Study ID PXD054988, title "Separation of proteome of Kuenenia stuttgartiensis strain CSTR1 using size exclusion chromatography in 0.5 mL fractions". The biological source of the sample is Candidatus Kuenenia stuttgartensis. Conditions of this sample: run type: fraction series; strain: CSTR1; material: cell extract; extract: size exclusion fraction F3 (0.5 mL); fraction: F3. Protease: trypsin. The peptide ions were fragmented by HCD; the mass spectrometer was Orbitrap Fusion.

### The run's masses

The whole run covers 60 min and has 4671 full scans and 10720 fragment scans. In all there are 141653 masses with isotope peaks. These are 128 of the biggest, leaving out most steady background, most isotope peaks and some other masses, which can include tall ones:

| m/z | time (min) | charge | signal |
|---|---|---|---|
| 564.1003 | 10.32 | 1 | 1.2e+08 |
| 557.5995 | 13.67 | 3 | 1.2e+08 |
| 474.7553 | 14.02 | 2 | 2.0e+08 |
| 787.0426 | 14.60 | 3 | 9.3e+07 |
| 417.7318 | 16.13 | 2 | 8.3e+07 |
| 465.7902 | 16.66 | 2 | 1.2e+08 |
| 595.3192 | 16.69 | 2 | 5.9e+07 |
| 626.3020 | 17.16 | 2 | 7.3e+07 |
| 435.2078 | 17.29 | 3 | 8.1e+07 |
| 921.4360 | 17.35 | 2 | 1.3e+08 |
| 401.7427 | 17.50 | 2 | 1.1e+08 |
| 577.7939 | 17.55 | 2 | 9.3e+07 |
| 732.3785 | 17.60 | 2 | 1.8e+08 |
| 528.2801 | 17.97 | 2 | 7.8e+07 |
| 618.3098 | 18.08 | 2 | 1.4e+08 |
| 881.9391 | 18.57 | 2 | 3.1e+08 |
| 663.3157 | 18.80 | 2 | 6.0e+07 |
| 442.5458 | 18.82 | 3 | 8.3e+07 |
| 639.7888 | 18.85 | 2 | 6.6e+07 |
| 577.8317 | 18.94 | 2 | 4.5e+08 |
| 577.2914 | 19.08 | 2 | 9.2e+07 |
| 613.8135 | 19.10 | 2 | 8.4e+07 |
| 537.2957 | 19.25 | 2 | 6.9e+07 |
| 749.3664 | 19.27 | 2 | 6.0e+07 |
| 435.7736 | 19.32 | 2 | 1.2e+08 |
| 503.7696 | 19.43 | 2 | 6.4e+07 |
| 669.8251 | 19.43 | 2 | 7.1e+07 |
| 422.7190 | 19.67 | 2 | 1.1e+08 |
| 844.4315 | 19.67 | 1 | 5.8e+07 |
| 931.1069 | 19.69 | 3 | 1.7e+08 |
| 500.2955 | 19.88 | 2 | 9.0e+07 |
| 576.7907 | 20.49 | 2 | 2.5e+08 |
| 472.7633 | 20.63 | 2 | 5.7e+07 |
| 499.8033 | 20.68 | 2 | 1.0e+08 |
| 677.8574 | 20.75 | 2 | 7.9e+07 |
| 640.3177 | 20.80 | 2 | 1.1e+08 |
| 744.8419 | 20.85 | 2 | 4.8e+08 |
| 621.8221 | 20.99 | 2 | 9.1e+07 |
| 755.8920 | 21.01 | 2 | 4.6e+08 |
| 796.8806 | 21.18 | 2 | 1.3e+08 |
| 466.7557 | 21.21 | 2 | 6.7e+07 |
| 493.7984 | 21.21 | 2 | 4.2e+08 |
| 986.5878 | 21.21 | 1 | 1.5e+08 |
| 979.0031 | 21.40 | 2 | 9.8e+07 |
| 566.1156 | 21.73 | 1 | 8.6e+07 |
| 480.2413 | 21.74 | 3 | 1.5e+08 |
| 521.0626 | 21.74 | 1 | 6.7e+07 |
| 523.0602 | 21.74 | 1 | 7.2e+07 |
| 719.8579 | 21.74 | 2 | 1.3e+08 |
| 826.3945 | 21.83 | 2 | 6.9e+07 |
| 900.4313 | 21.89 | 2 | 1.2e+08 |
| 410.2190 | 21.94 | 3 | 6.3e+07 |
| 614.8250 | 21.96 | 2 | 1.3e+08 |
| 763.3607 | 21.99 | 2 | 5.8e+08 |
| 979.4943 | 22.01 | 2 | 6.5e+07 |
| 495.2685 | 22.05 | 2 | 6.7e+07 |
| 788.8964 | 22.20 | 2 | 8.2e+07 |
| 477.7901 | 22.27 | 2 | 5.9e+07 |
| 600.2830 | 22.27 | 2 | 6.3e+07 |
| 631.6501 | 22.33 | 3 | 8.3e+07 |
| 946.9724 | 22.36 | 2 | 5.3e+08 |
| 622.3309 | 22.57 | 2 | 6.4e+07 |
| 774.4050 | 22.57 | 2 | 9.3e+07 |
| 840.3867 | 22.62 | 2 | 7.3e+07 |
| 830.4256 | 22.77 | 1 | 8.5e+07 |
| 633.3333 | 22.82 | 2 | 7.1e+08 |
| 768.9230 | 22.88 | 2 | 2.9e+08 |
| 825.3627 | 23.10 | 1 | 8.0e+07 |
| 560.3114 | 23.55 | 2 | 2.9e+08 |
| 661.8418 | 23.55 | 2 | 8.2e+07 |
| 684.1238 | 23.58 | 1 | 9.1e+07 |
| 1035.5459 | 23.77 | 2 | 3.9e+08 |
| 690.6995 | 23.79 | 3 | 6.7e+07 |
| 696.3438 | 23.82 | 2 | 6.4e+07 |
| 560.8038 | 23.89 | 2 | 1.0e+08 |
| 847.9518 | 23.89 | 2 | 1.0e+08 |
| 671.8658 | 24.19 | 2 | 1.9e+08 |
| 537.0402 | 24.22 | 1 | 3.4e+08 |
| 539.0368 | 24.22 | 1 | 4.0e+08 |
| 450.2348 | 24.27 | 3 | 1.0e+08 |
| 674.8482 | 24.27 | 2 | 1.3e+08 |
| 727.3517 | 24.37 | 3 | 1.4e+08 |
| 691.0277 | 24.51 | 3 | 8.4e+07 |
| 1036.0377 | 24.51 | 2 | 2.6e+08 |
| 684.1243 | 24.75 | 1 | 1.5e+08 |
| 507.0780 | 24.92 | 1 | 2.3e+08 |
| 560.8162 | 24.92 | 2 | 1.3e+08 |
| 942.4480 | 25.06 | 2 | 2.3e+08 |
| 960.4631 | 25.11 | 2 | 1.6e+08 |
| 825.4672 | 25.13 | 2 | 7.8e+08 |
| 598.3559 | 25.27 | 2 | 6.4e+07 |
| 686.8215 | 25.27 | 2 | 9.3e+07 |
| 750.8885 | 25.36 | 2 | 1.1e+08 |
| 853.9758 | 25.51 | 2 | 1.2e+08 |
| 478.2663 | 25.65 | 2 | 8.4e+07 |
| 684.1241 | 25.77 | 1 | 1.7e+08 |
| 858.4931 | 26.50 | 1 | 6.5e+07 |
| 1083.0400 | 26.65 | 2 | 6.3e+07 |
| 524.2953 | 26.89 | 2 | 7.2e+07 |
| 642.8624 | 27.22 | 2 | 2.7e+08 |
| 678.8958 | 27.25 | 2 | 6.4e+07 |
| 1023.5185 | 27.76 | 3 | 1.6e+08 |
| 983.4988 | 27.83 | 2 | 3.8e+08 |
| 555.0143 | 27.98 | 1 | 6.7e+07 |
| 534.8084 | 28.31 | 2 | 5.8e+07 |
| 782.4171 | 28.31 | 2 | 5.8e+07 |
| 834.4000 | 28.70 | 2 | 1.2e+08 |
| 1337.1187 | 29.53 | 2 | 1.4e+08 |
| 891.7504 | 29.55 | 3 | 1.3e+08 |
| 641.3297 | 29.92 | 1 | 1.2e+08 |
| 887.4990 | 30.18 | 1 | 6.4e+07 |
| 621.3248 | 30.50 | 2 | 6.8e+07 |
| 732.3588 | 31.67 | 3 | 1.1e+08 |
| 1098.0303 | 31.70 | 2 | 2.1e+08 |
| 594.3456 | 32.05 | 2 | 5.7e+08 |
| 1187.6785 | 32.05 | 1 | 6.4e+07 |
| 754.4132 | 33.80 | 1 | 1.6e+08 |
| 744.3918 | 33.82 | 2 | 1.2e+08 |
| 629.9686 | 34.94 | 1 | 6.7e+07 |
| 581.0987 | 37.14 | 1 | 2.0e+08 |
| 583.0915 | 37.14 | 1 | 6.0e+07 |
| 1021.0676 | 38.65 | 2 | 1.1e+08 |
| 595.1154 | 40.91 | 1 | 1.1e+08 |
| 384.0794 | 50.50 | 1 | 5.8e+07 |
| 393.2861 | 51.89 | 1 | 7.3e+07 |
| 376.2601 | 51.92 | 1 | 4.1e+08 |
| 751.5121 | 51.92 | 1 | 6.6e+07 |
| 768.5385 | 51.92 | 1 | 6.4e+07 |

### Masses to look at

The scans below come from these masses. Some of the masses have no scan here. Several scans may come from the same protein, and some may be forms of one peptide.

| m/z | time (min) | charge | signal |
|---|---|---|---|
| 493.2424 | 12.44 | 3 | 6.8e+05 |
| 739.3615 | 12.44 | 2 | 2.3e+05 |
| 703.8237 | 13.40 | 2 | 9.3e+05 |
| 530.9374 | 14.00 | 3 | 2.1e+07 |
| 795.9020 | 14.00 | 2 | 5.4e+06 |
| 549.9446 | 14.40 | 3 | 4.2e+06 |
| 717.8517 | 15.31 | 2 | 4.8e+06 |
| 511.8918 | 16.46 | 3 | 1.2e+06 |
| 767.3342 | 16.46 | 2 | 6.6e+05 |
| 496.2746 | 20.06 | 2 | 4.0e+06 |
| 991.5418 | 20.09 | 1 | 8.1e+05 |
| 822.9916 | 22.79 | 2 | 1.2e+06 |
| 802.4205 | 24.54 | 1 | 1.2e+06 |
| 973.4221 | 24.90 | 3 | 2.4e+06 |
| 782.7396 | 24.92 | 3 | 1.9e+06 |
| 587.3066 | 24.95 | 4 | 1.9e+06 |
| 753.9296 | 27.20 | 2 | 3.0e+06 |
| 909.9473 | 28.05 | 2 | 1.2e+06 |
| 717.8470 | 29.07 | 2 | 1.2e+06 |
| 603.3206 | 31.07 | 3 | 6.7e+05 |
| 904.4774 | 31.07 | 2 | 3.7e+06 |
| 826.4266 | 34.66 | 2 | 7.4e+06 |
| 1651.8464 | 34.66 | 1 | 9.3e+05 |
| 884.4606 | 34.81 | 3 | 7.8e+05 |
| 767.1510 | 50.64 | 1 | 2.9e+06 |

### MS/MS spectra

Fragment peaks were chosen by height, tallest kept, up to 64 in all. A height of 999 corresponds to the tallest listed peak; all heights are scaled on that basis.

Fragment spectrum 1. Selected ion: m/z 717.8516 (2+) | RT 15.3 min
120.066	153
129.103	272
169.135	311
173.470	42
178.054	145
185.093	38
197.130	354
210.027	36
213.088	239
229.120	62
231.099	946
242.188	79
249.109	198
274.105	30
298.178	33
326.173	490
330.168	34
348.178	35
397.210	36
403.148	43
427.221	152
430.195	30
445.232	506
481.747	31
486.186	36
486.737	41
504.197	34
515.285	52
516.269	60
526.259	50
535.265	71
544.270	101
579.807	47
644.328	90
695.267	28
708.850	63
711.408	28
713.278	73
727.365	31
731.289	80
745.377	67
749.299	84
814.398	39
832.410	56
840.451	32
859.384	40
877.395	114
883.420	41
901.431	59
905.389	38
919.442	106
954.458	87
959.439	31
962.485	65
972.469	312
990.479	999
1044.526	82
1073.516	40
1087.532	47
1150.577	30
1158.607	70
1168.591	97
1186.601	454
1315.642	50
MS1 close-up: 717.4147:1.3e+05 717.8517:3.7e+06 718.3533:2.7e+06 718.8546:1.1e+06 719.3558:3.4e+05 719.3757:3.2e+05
Matched peaks: 120.066: y1; 249.109: y2; 348.178: y3; 445.232: y4; 516.269: y5; 242.188: b2; 515.285: b5; 644.328: b6; 745.377: b7; 832.410: b8; 919.442: b9; 990.479: b10; 1087.532: b11; 544.270: b11(2+); 1186.601: b12; 1315.642: b13; 231.099: y2-H2O; 330.168: y3-H2O; 427.221: y4-H2O; 727.365: b7-H2O; 814.398: b8-H2O; 901.431: b9-H2O; 972.469: b10-H2O; 486.737: b10-H2O(2+); 535.265: b11-H2O(2+); 1168.591: b12-H2O; 962.485: a10; 1158.607: a12; 708.850: p-H2O(2+); 169.135: internal PV-CO; 197.130: internal PV; 229.120: internal VE; 274.105: internal SGE; 326.173: internal PVE; 397.210: internal APVE; 403.148: internal SGEE
Potential peptides:
1) LKSGEETSSAPVET (confidence 0.99)

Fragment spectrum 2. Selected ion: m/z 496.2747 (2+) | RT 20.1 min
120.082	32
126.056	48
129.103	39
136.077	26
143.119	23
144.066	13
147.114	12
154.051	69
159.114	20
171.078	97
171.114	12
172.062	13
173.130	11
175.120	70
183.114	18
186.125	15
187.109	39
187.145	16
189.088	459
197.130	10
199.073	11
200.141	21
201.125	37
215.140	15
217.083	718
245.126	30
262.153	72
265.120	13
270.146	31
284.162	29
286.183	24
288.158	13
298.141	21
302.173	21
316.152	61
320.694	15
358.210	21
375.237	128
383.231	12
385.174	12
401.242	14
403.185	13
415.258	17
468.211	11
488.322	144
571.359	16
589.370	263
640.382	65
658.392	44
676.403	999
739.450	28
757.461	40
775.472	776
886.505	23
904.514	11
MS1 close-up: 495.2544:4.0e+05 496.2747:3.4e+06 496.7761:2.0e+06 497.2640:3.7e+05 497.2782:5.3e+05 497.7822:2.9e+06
Matched peaks: 175.120: y1; 262.153: y2; 375.237: y3; 488.322: y4; 589.370: y5; 676.403: y6; 775.472: y7; 904.514: y8; 217.083: b2; 316.152: b3; 403.185: b4; 245.126: y2-NH3; 358.210: y3-NH3; 571.359: y5-H2O; 286.183: y5-H2O(2+); 658.392: y6-H2O; 757.461: y7-H2O; 886.505: y8-H2O; 199.073: b2-H2O; 298.141: b3-H2O; 385.174: b4-H2O; 189.088: a2; 288.158: a3; 159.114: internal VS-CO; 173.130: internal IS-CO; 183.114: internal IS-H2O; 187.109: internal VS; 187.145: internal TL-CO; 197.130: internal TL-H2O; 201.125: internal IS; 215.140: internal TL; 284.162: internal STL-H2O; 302.173: internal STL; 401.242: internal VSTL; 415.258: internal STLI
Potential peptides:
1) SEVSTLISR (confidence 0.99)

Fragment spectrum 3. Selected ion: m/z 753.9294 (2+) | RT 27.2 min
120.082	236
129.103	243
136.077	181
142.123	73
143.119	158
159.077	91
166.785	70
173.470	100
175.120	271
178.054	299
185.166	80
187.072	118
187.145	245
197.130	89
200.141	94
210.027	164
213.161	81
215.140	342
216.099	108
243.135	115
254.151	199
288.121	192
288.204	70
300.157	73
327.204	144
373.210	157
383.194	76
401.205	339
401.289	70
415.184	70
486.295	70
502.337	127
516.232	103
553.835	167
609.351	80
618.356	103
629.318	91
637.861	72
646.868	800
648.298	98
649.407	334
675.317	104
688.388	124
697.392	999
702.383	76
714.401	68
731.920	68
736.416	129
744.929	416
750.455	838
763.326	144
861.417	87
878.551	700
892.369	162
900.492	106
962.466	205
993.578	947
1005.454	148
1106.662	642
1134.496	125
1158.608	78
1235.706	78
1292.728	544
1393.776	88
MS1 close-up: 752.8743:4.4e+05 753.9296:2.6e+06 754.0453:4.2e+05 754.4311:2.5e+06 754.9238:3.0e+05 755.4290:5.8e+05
Matched peaks: 175.120: y1; 288.204: y2; 401.289: y3; 502.337: y4; 649.407: y5; 750.455: y6; 878.551: y7; 993.578: y8; 1106.662: y9; 553.835: y9(2+); 1235.706: y10; 618.356: y10(2+); 1292.728: y11; 646.868: y11(2+); 1393.776: y12; 697.392: y12(2+); 215.140: b2; 401.205: b4; 629.318: b6; 609.351: y10-H2O(2+); 637.861: y11-H2O(2+); 688.388: y12-H2O(2+); 197.130: b2-H2O; 254.151: b3-H2O; 383.194: b4-H2O; 187.145: a2; 373.210: a4; 744.929: p-H2O(2+); 159.077: internal TG; 187.072: internal GE; 243.135: internal EL; 288.121: internal TGE; 300.157: internal GEL; 415.184: internal GELD; 120.082: imm. F
Potential peptides:
1) LTGELDKTFTLLR (confidence 0.99)

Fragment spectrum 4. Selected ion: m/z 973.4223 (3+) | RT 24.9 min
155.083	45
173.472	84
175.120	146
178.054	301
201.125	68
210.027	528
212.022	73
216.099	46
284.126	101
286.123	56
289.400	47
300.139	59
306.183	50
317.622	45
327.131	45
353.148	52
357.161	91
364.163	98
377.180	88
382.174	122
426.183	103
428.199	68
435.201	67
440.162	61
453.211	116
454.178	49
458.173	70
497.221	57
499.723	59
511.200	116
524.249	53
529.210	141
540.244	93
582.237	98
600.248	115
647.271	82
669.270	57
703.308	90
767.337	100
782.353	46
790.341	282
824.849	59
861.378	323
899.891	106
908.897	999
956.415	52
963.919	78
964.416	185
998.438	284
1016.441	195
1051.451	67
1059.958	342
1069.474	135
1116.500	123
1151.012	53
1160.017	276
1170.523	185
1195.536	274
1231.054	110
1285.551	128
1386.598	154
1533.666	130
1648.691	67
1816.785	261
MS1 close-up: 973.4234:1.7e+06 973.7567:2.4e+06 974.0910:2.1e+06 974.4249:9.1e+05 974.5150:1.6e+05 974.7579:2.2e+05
Matched peaks: 175.120: y1; 377.180: y3; 540.244: y4; 703.308: y5; 790.341: y6; 861.378: y7; 998.438: y8; 499.723: y8(2+); 1069.474: y9; 1170.523: y10; 1285.551: y11; 1386.598: y12; 1533.666: y13; 767.337: y13(2+); 1648.691: y14; 824.849: y14(2+); 1816.785: y16; 908.897: y16(2+); 1016.441: y18(2+); 1059.958: y19(2+); 1116.500: y20(2+); 1160.017: y21(2+); 1195.536: y22(2+); 1231.054: y23(2+); 327.131: b4; 458.173: b5; 529.210: b6; 600.248: b7; 899.891: y16-H2O(2+); 963.919: y17-H2O(2+); 964.416: y17-NH3(2+); 1151.012: y21-H2O(2+); 440.162: b5-H2O; 511.200: b6-H2O; 582.237: b7-H2O; 669.270: b8-H2O; 782.353: b9-H2O; 956.415: b11-H2O; 155.083: internal GP; 201.125: internal SL; 216.099: internal SQ; 284.126: internal PAD; 286.123: internal GPM; 300.139: internal PMA; 357.161: internal GPMA; 647.271: internal PADFTD
Potential peptides:
1) GDGPMAASLSSQPADFTDTAHASYYSDR (confidence 0.99)

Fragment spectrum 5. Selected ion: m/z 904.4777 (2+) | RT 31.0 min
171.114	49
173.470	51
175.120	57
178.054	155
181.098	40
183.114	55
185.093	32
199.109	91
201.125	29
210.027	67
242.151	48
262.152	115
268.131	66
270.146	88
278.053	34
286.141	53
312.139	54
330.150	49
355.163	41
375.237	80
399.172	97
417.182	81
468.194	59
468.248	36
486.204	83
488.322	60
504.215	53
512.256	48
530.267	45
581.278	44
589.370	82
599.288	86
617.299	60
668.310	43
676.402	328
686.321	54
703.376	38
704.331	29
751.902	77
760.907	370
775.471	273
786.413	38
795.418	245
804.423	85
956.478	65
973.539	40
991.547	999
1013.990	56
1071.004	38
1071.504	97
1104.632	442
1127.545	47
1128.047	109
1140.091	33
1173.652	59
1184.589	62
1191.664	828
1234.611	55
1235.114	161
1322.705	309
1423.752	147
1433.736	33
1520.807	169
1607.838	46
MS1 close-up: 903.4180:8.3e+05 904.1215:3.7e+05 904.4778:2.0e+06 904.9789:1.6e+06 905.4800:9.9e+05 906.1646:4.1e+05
Compared with scan 2, this peptide measures about 816.41 Da heavier. Recurring here: that scan's y1, y2, y3, y4, y5, y6 and y7.
Matched peaks: 175.120: y1; 262.152: y2; 375.237: y3; 488.322: y4; 589.370: y5; 676.402: y6; 775.471: y7; 991.547: y9; 1104.632: y10; 1191.664: y11; 1322.705: y12; 1423.752: y13; 1520.807: y14; 760.907: y14(2+); 1607.838: y15; 804.423: y15(2+); 201.125: b2; 617.299: b6; 704.331: b7; 1433.736: b14; 973.539: y9-H2O; 1173.652: y11-H2O; 703.376: y13-H2O(2+); 751.902: y14-H2O(2+); 795.418: y15-H2O(2+); 183.114: b2-H2O; 270.146: b3-H2O; 468.248: b5-H2O; 599.288: b6-H2O; 686.321: b7-H2O; 171.114: internal PT-CO; 181.098: internal PT-H2O; 185.093: internal SP; 199.109: internal PT; 268.131: internal SPT-H2O; 286.141: internal SPT; 312.139: internal PTM-H2O; 330.150: internal PTM; 417.182: internal SPTM; 530.267: internal PTMSL
Potential peptides:
1) ISSPTMSLSEVSTLISR (confidence 0.99)

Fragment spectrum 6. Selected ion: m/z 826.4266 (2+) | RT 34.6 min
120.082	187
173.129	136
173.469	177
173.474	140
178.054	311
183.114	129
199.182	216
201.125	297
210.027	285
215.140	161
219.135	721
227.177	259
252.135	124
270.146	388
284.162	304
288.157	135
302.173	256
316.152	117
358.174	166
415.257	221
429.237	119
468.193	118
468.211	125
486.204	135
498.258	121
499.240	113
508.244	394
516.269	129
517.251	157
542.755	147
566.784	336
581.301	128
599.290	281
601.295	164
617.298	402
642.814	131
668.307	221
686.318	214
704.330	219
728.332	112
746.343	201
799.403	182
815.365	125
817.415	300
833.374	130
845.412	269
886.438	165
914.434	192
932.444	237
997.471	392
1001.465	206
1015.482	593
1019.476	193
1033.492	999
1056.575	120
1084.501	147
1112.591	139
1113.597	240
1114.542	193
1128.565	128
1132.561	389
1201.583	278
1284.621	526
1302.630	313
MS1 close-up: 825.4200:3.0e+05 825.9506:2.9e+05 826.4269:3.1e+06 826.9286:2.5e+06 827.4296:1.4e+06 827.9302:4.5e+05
Relative to scan 5, this peptide measures about 156.10 Da lighter. The peaks in common include that scan's b2, b6 and b7. Shifted by that mass: scan 5's y3 to 219.135 (y2 here).
Matched peaks: 219.135: y2; 201.125: b2; 288.157: b3; 617.298: b6; 704.330: b7; 817.415: b8; 1033.492: b10; 1132.561: b11; 415.257: y4-H2O; 183.114: b2-H2O; 270.146: b3-H2O; 599.290: b6-H2O; 686.318: b7-H2O; 799.403: b8-H2O; 886.438: b9-H2O; 1015.482: b10-H2O; 1114.542: b11-H2O; 1201.583: b12-H2O; 1302.630: b13-H2O; 173.129: a2; 199.182: internal LI-CO; 215.140: internal TL; 227.177: internal LI; 284.162: internal STL-H2O; 302.173: internal STL; 316.152: internal SEV; 429.237: internal LSEV
Potential peptides:
1) ISSPTMSLSEVSTLIS (confidence 0.99)

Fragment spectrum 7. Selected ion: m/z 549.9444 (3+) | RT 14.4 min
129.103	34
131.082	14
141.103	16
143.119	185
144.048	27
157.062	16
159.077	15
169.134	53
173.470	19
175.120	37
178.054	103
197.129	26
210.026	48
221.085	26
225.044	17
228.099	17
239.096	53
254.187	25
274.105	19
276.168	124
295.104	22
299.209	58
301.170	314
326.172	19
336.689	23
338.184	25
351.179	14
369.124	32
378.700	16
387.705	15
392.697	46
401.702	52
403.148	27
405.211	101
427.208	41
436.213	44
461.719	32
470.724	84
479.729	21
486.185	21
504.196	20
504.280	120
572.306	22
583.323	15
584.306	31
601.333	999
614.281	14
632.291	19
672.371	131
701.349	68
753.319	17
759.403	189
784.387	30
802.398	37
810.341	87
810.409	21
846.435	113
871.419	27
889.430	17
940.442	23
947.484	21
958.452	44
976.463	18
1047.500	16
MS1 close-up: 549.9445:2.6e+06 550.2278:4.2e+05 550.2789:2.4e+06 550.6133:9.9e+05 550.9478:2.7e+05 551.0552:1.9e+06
Matched peaks: 175.120: y1; 276.168: y2; 405.211: y3; 504.280: y4; 601.333: y5; 301.170: y5(2+); 672.371: y6; 336.689: y6(2+); 759.403: y7; 846.435: y8; 947.484: y9; 299.209: b2; 572.306: b5; 701.349: b6; 351.179: b6(2+); 802.398: b7; 401.702: b7(2+); 889.430: b8; 976.463: b9; 1047.500: b10; 583.323: y5-H2O; 584.306: y5-NH3; 141.103: b2-H2O(2+); 784.387: b7-H2O; 392.697: b7-H2O(2+); 871.419: b8-H2O; 436.213: b8-H2O(2+); 958.452: b9-H2O; 479.729: b9-H2O(2+); 143.119: a1; 131.082: internal SA-CO; 159.077: internal SA; 169.134: internal PV-CO; 197.129: internal PV; 274.105: internal SGE; 326.172: internal PVE; 403.148: internal SGEE
Potential peptides:
1) [Carbamidomethyl]-LKSGEETSSAPVETR (confidence 0.70)

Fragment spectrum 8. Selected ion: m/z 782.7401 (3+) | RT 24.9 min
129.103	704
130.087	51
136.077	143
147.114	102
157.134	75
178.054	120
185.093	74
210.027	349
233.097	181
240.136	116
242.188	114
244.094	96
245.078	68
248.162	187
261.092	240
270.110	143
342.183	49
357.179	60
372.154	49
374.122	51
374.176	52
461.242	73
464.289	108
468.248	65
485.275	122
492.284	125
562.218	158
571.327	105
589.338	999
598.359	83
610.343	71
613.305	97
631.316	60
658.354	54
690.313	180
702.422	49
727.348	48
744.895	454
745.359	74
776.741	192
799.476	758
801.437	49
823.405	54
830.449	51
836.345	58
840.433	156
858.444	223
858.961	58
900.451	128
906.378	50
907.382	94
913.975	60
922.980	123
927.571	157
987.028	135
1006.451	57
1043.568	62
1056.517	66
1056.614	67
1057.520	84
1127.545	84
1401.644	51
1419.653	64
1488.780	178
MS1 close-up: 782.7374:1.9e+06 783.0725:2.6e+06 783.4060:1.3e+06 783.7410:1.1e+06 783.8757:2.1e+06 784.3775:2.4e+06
Matched peaks: 147.114: y1; 248.162: y2; 492.284: y4; 589.338: y5; 702.422: y6; 799.476: y7; 927.571: y8; 464.289: y8(2+); 1056.614: y9; 610.343: y10(2+); 1488.780: y13; 744.895: y13(2+); 801.437: y14(2+); 922.980: y16(2+); 987.028: y17(2+); 658.354: y17(3+); 1043.568: y18(2+); 261.092: b2; 374.176: b3; 631.316: b5; 745.359: b6; 858.444: b7; 1127.545: b10; 1419.653: b12; 129.103: y1-H2O; 130.087: y1-NH3; 571.327: y5-H2O; 913.975: y16-H2O(2+); 613.305: b5-H2O; 727.348: b6-H2O; 840.433: b7-H2O; 1401.644: b12-H2O; 233.097: a2; 830.449: a7; 776.741: p-H2O(3+); 242.188: internal LK; 244.094: internal EN; 270.110: internal PGD; 342.183: internal PPF; 357.179: internal ENL; 485.275: internal LKEN; 562.218: internal PGDYE; 690.313: internal PGDYEK; 136.077: imm. Y
Potential peptides:
1) EMLKENLPGDYEKPLPPFTK (confidence 0.99)

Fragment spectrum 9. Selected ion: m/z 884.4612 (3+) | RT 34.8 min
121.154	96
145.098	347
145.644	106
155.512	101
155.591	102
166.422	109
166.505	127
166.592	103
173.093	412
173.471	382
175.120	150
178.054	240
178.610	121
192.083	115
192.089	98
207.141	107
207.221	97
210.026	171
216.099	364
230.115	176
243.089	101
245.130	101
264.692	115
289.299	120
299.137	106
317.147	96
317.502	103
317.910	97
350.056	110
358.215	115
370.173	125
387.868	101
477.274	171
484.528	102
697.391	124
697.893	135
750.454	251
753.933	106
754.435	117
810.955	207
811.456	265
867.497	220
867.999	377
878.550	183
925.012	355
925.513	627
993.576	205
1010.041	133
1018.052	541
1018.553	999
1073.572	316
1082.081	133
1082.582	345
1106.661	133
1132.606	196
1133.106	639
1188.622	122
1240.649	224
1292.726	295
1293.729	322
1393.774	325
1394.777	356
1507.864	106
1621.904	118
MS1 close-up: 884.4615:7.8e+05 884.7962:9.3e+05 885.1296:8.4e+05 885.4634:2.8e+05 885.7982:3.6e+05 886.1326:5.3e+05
Against scan 3, this peptide measures about 1144.52 Da heavier. Shared peaks include that scan's y1, y6, y7, y8, y9, y11, y12 and y12(2+).
Matched peaks: 175.120: y1; 750.454: y6; 878.550: y7; 993.576: y8; 1106.661: y9; 1292.726: y11; 1393.774: y12; 697.391: y12(2+); 753.933: y13(2+); 810.955: y14(2+); 867.497: y15(2+); 925.012: y16(2+); 1018.052: y17(2+); 1082.081: y18(2+); 1132.606: y19(2+); 173.093: b2; 1073.572: y18-NH3(2+); 370.173: b4-H2O; 145.098: a2; 299.137: internal SQT-H2O; 317.147: internal SQT; 697.893: y12(2+) iso1; 754.435: y13(2+) iso1; 811.456: y14(2+) iso1; 867.999: y15(2+) iso1; 925.513: y16(2+) iso1; 1018.553: y17(2+) iso1; 1293.729: y11 iso1; 1394.777: y12 iso1
Potential peptides:
1) TASQTQWDLNLTGELDKTFTLLR (confidence 0.99)

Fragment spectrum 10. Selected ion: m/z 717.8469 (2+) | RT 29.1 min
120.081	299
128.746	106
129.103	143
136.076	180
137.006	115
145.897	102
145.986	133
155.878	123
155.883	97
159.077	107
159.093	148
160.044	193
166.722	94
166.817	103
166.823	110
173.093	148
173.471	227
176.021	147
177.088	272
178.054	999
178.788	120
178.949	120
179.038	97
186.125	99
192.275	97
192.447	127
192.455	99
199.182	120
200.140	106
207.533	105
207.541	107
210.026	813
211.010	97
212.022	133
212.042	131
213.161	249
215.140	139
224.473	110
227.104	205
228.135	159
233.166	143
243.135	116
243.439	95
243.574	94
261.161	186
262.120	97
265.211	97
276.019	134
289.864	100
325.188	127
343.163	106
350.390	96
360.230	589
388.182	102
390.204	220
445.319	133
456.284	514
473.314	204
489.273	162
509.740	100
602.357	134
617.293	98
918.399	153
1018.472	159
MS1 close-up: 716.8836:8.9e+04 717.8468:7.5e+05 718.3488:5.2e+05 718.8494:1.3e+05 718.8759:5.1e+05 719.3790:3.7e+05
Matched peaks: 177.088: y2; 173.093: b2; 388.182: b4; 617.293: b6; 918.399: b8; 159.077: y2-H2O; 159.093: imm. W
Potential peptides:
1) TASQTQWDLNLTG (confidence 0.80)

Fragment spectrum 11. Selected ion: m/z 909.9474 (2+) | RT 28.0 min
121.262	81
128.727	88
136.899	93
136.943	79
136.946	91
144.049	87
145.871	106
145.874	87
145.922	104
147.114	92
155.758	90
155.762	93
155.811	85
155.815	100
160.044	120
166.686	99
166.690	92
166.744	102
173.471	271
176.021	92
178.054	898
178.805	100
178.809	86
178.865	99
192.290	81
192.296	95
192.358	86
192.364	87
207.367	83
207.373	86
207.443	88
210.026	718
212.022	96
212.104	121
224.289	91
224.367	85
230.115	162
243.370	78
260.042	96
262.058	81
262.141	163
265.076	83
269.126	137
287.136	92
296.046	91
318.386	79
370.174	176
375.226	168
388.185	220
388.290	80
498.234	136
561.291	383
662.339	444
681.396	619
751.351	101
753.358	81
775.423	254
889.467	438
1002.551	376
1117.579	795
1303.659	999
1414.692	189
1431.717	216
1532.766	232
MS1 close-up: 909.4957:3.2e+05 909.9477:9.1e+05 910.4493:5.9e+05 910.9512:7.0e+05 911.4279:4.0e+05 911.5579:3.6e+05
Matched peaks: 147.114: y1; 262.141: y2; 375.226: y3; 561.291: y5; 662.339: y6; 775.423: y7; 889.467: y8; 1002.551: y9; 1117.579: y10; 1303.659: y11; 1431.717: y12; 1532.766: y13; 287.136: b3; 388.185: b4; 1414.692: y12-NH3; 269.126: b3-H2O; 370.174: b4-H2O; 498.234: b5-H2O; 212.104: internal QT-H2O; 230.115: internal QT
Potential peptides:
1) ASQTQWDLNLTGELDK (confidence 0.99)

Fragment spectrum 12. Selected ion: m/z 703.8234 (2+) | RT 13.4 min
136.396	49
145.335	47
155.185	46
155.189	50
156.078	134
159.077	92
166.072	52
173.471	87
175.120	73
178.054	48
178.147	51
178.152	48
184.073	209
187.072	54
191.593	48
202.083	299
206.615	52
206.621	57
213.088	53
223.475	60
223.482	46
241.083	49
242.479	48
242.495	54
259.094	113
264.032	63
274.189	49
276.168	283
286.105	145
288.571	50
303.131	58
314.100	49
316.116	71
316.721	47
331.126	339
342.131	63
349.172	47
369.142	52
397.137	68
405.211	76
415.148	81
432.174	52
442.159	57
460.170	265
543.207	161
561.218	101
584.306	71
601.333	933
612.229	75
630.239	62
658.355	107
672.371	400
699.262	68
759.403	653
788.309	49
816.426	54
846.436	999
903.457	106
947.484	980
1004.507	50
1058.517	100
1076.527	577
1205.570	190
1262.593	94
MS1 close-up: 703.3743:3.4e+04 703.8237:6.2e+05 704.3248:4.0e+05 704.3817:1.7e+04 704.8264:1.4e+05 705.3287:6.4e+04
Matched peaks: 175.120: y1; 276.168: y2; 405.211: y3; 601.333: y5; 672.371: y6; 759.403: y7; 846.436: y8; 947.484: y9; 1076.527: y10; 1205.570: y11; 1262.593: y12; 202.083: b2; 331.126: b3; 460.170: b4; 561.218: b5; 584.306: y5-NH3; 1058.517: y10-H2O; 184.073: b2-H2O; 442.159: b4-H2O; 543.207: b5-H2O; 630.239: b6-H2O; 788.309: b8-H2O; 303.131: a3; 432.174: a4; 159.077: internal SA; 187.072: internal GE; 241.083: internal EE-H2O; 259.094: internal EE; 316.116: internal GEE
Potential peptides:
1) [Carbamidomethyl]-SGEETSSAPVETR (confidence 0.90)

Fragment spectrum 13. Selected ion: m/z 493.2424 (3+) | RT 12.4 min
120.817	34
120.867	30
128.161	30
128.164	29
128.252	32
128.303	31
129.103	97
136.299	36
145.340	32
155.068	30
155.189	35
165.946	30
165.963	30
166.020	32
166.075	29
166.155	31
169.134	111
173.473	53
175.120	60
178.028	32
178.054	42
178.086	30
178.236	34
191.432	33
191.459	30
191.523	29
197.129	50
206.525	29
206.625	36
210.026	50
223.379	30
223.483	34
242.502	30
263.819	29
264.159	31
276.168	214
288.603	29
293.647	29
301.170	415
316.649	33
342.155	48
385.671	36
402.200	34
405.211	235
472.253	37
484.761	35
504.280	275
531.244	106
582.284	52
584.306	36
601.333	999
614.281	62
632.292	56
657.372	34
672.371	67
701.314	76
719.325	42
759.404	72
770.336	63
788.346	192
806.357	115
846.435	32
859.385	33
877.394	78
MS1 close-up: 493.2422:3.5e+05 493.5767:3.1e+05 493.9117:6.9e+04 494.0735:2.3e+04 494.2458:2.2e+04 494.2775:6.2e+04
Against scan 12, the neutral mass is about 71.07 Da heavier. Recurring here: scan 12's y1, y2, y3, y5, y6, y7 and y8. Shifted by that mass: that scan's b3 to 402.200 (b4 here), b4 to 531.244 (b5 here), b5 to 632.292 (b6 here).
Matched peaks: 175.120: y1; 276.168: y2; 405.211: y3; 504.280: y4; 601.333: y5; 301.170: y5(2+); 672.371: y6; 759.404: y7; 846.435: y8; 402.200: b4; 531.244: b5; 632.292: b6; 316.649: b6(2+); 719.325: b7; 806.357: b8; 877.394: b9; 584.306: y5-NH3; 614.281: b6-H2O; 701.314: b7-H2O; 788.346: b8-H2O; 859.385: b9-H2O; 169.134: internal PV-CO; 197.129: internal PV
Potential peptides:
1) KSGEETSSAPVETR (confidence 0.99)

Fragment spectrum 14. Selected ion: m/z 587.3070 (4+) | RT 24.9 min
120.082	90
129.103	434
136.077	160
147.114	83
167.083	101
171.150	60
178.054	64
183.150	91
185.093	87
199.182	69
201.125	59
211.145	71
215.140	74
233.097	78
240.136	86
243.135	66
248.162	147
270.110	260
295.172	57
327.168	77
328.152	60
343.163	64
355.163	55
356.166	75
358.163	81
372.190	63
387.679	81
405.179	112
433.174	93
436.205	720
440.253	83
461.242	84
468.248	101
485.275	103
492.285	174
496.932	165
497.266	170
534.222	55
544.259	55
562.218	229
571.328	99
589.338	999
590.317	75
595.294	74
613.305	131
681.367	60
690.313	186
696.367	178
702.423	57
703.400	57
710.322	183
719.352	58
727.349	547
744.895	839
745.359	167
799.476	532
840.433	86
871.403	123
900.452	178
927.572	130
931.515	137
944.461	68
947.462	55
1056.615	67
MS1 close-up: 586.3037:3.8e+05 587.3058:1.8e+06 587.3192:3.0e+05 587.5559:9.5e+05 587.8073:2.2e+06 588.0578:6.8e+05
Same neutral mass as scan 8, in a different charge state and at about the same time. Recurring here: scan 8's y2, y4, y5, y6, y7, y8, y9 and y13(2+).
Matched peaks: 147.114: y1; 248.162: y2; 492.285: y4; 589.338: y5; 295.172: y5(2+); 702.423: y6; 799.476: y7; 927.572: y8; 1056.615: y9; 696.367: y12(2+); 744.895: y13(2+); 496.932: y13(3+); 745.359: b6; 129.103: y1-H2O; 571.328: y5-H2O; 356.166: b3-H2O; 613.305: b5-H2O; 727.349: b6-H2O; 840.433: b7-H2O; 233.097: a2; 183.150: internal LP-CO; 211.145: internal LP; 270.110: internal PGD; 372.190: internal KEN; 433.174: internal PGDY; 485.275: internal LKEN; 562.218: internal PGDYE; 690.313: internal PGDYEK; 120.082: imm. F; 136.077: imm. Y; 497.266: y13(3+) iso1
Potential peptides:
1) EMLKENLPGDYEKPLPPFTK (confidence 0.99)

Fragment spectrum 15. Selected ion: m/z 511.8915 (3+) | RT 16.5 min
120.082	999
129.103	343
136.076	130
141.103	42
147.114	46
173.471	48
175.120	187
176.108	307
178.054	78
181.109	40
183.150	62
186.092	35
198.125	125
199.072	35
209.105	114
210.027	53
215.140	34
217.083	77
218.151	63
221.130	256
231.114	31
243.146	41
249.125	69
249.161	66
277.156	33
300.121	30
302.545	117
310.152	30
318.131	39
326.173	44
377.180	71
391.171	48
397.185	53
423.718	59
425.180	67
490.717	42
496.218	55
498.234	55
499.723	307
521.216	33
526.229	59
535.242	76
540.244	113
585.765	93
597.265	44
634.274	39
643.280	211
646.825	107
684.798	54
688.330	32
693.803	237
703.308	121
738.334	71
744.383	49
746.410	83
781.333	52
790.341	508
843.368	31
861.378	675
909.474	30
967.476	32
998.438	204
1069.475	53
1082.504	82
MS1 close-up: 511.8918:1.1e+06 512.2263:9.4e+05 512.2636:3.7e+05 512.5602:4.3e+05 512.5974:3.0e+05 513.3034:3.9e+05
Relative to scan 4, this peptide measures about 1384.59 Da lighter. Recurring here: that scan's y3, y4, y5, y6, y7, y8, y8(2+) and y9.
Matched peaks: 175.120: y1; 377.180: y3; 540.244: y4; 703.308: y5; 790.341: y6; 861.378: y7; 998.438: y8; 499.723: y8(2+); 1069.475: y9; 535.242: y9(2+); 585.765: y10(2+); 643.280: y11(2+); 693.803: y12(2+); 249.125: b2; 843.368: y7-H2O; 490.717: y8-H2O(2+); 634.274: y11-H2O(2+); 684.798: y12-H2O(2+); 231.114: b2-H2O; 221.130: a2; 181.109: internal AH-CO; 199.072: internal TD-H2O; 209.105: internal AH; 217.083: internal TD; 300.121: internal TDT-H2O; 310.152: internal TAH; 318.131: internal TDT; 425.180: internal DTAH; 120.082: imm. F; 136.076: imm. Y
Potential peptides:
1) FTDTAHASYYSDR (confidence 0.99)

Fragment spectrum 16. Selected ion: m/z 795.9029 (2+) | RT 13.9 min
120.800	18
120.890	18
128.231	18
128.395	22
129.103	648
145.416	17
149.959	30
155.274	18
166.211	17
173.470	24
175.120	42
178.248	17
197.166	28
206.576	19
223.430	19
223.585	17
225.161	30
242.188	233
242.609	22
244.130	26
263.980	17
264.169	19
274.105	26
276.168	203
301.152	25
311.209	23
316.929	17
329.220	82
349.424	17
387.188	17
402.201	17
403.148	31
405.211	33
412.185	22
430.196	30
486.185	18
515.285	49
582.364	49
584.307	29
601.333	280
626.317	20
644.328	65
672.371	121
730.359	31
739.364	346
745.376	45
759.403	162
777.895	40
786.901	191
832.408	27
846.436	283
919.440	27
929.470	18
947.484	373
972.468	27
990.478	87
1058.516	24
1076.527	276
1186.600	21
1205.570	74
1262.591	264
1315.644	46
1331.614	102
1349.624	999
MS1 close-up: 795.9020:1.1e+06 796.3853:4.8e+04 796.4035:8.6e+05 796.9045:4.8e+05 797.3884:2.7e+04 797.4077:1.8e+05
Relative to scan 13, this peptide measures about 113.09 Da heavier. The peaks in common include that scan's y1, y2, y3, y5, y6, y7 and y8. Shifted by that mass: that scan's b4 to 515.285 (b5 here), b5 to 644.328 (b6 here), b6 to 745.376 (b7 here), b7 to 832.408 (b8 here), b8 to 919.440 (b9 here).
Matched peaks: 175.120: y1; 276.168: y2; 405.211: y3; 601.333: y5; 672.371: y6; 759.403: y7; 846.436: y8; 947.484: y9; 1076.527: y10; 1205.570: y11; 1262.591: y12; 1349.624: y13; 739.364: y14(2+); 242.188: b2; 329.220: b3; 515.285: b5; 644.328: b6; 745.376: b7; 832.408: b8; 919.440: b9; 990.478: b10; 1186.600: b12; 1315.644: b13; 584.307: y5-NH3; 929.470: y9-H2O; 1058.516: y10-H2O; 1331.614: y13-H2O; 730.359: y14-H2O(2+); 225.161: b2-NH3; 311.209: b3-H2O; 626.317: b6-H2O; 972.468: b10-H2O; 786.901: p-H2O(2+); 274.105: internal SGE; 402.201: internal KSGE; 403.148: internal SGEE
Potential peptides:
1) LKSGEETSSAPVETR (confidence 0.99)

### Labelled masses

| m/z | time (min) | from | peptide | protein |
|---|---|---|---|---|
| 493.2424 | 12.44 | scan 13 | KSGEETSSAPVETR | Exonuclease SbcC (Q1PZM2) |
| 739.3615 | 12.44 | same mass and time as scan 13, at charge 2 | KSGEETSSAPVETR | Exonuclease SbcC (Q1PZM2) |
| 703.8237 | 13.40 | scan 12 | [Carbamidomethyl]-SGEETSSAPVETR | Exonuclease SbcC (Q1PZM2) |
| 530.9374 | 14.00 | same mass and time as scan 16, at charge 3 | LKSGEETSSAPVETR | Exonuclease SbcC (Q1PZM2) |
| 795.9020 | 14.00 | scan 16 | LKSGEETSSAPVETR | Exonuclease SbcC (Q1PZM2) |
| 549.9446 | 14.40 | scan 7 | [Carbamidomethyl]-LKSGEETSSAPVETR (uncertain) | Exonuclease SbcC (Q1PZM2), if the peptide is right |
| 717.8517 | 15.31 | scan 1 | LKSGEETSSAPVET | Exonuclease SbcC (Q1PZM2) |
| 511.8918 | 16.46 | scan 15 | FTDTAHASYYSDR | Cytochrome c domain-containing protein (A0A6G7GTE2) |
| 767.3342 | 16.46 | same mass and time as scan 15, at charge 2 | FTDTAHASYYSDR | Cytochrome c domain-containing protein (A0A6G7GTE2) |
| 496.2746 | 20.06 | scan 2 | SEVSTLISR | Exonuclease SbcC (Q1PZM2) |
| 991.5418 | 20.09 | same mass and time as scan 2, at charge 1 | SEVSTLISR | Exonuclease SbcC (Q1PZM2) |
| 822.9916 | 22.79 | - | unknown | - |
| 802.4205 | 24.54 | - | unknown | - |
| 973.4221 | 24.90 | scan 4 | GDGPMAASLSSQPADFTDTAHASYYSDR | Cytochrome c domain-containing protein (A0A6G7GTE2) |
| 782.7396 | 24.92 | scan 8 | EMLKENLPGDYEKPLPPFTK | Cytochrome c domain-containing protein (A0A6G7GTE2) |
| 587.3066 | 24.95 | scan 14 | EMLKENLPGDYEKPLPPFTK | Cytochrome c domain-containing protein (A0A6G7GTE2) |
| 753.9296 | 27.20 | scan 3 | LTGELDKTFTLLR | Exonuclease SbcC (Q1PZM2) |
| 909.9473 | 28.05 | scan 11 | ASQTQWDLNLTGELDK | Exonuclease SbcC (Q1PZM2) |
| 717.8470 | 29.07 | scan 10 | TASQTQWDLNLTG (uncertain) | Exonuclease SbcC (Q1PZM2), if the peptide is right |
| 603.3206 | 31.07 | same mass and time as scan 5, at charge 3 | ISSPTMSLSEVSTLISR | Exonuclease SbcC (Q1PZM2) |
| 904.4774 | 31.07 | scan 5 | ISSPTMSLSEVSTLISR | Exonuclease SbcC (Q1PZM2) |
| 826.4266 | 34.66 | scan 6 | ISSPTMSLSEVSTLIS | Exonuclease SbcC (Q1PZM2) |
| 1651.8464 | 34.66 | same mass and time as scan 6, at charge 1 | ISSPTMSLSEVSTLIS | Exonuclease SbcC (Q1PZM2) |
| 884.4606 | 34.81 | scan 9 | TASQTQWDLNLTGELDKTFTLLR | Exonuclease SbcC (Q1PZM2) |
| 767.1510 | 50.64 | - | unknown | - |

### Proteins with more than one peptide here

- Scans 1, 2, 3, 5, 6, 9, 11, 12, 13 and 16: 10 peptides of Exonuclease SbcC (KsCSTR_07100, Q1PZM2, Kuenenia stuttgartiensis). These scans cover residues 204-241 and 244-260 of its 269 residues. Scans 7 and 10 may belong here too.
- Scans 4, 8, 14 and 15: 3 peptides of Cytochrome c domain-containing protein (KsCSTR_31800, A0A6G7GTE2, Kuenenia stuttgartiensis). These scans cover residues 73-92 and 116-143 of its 261 residues.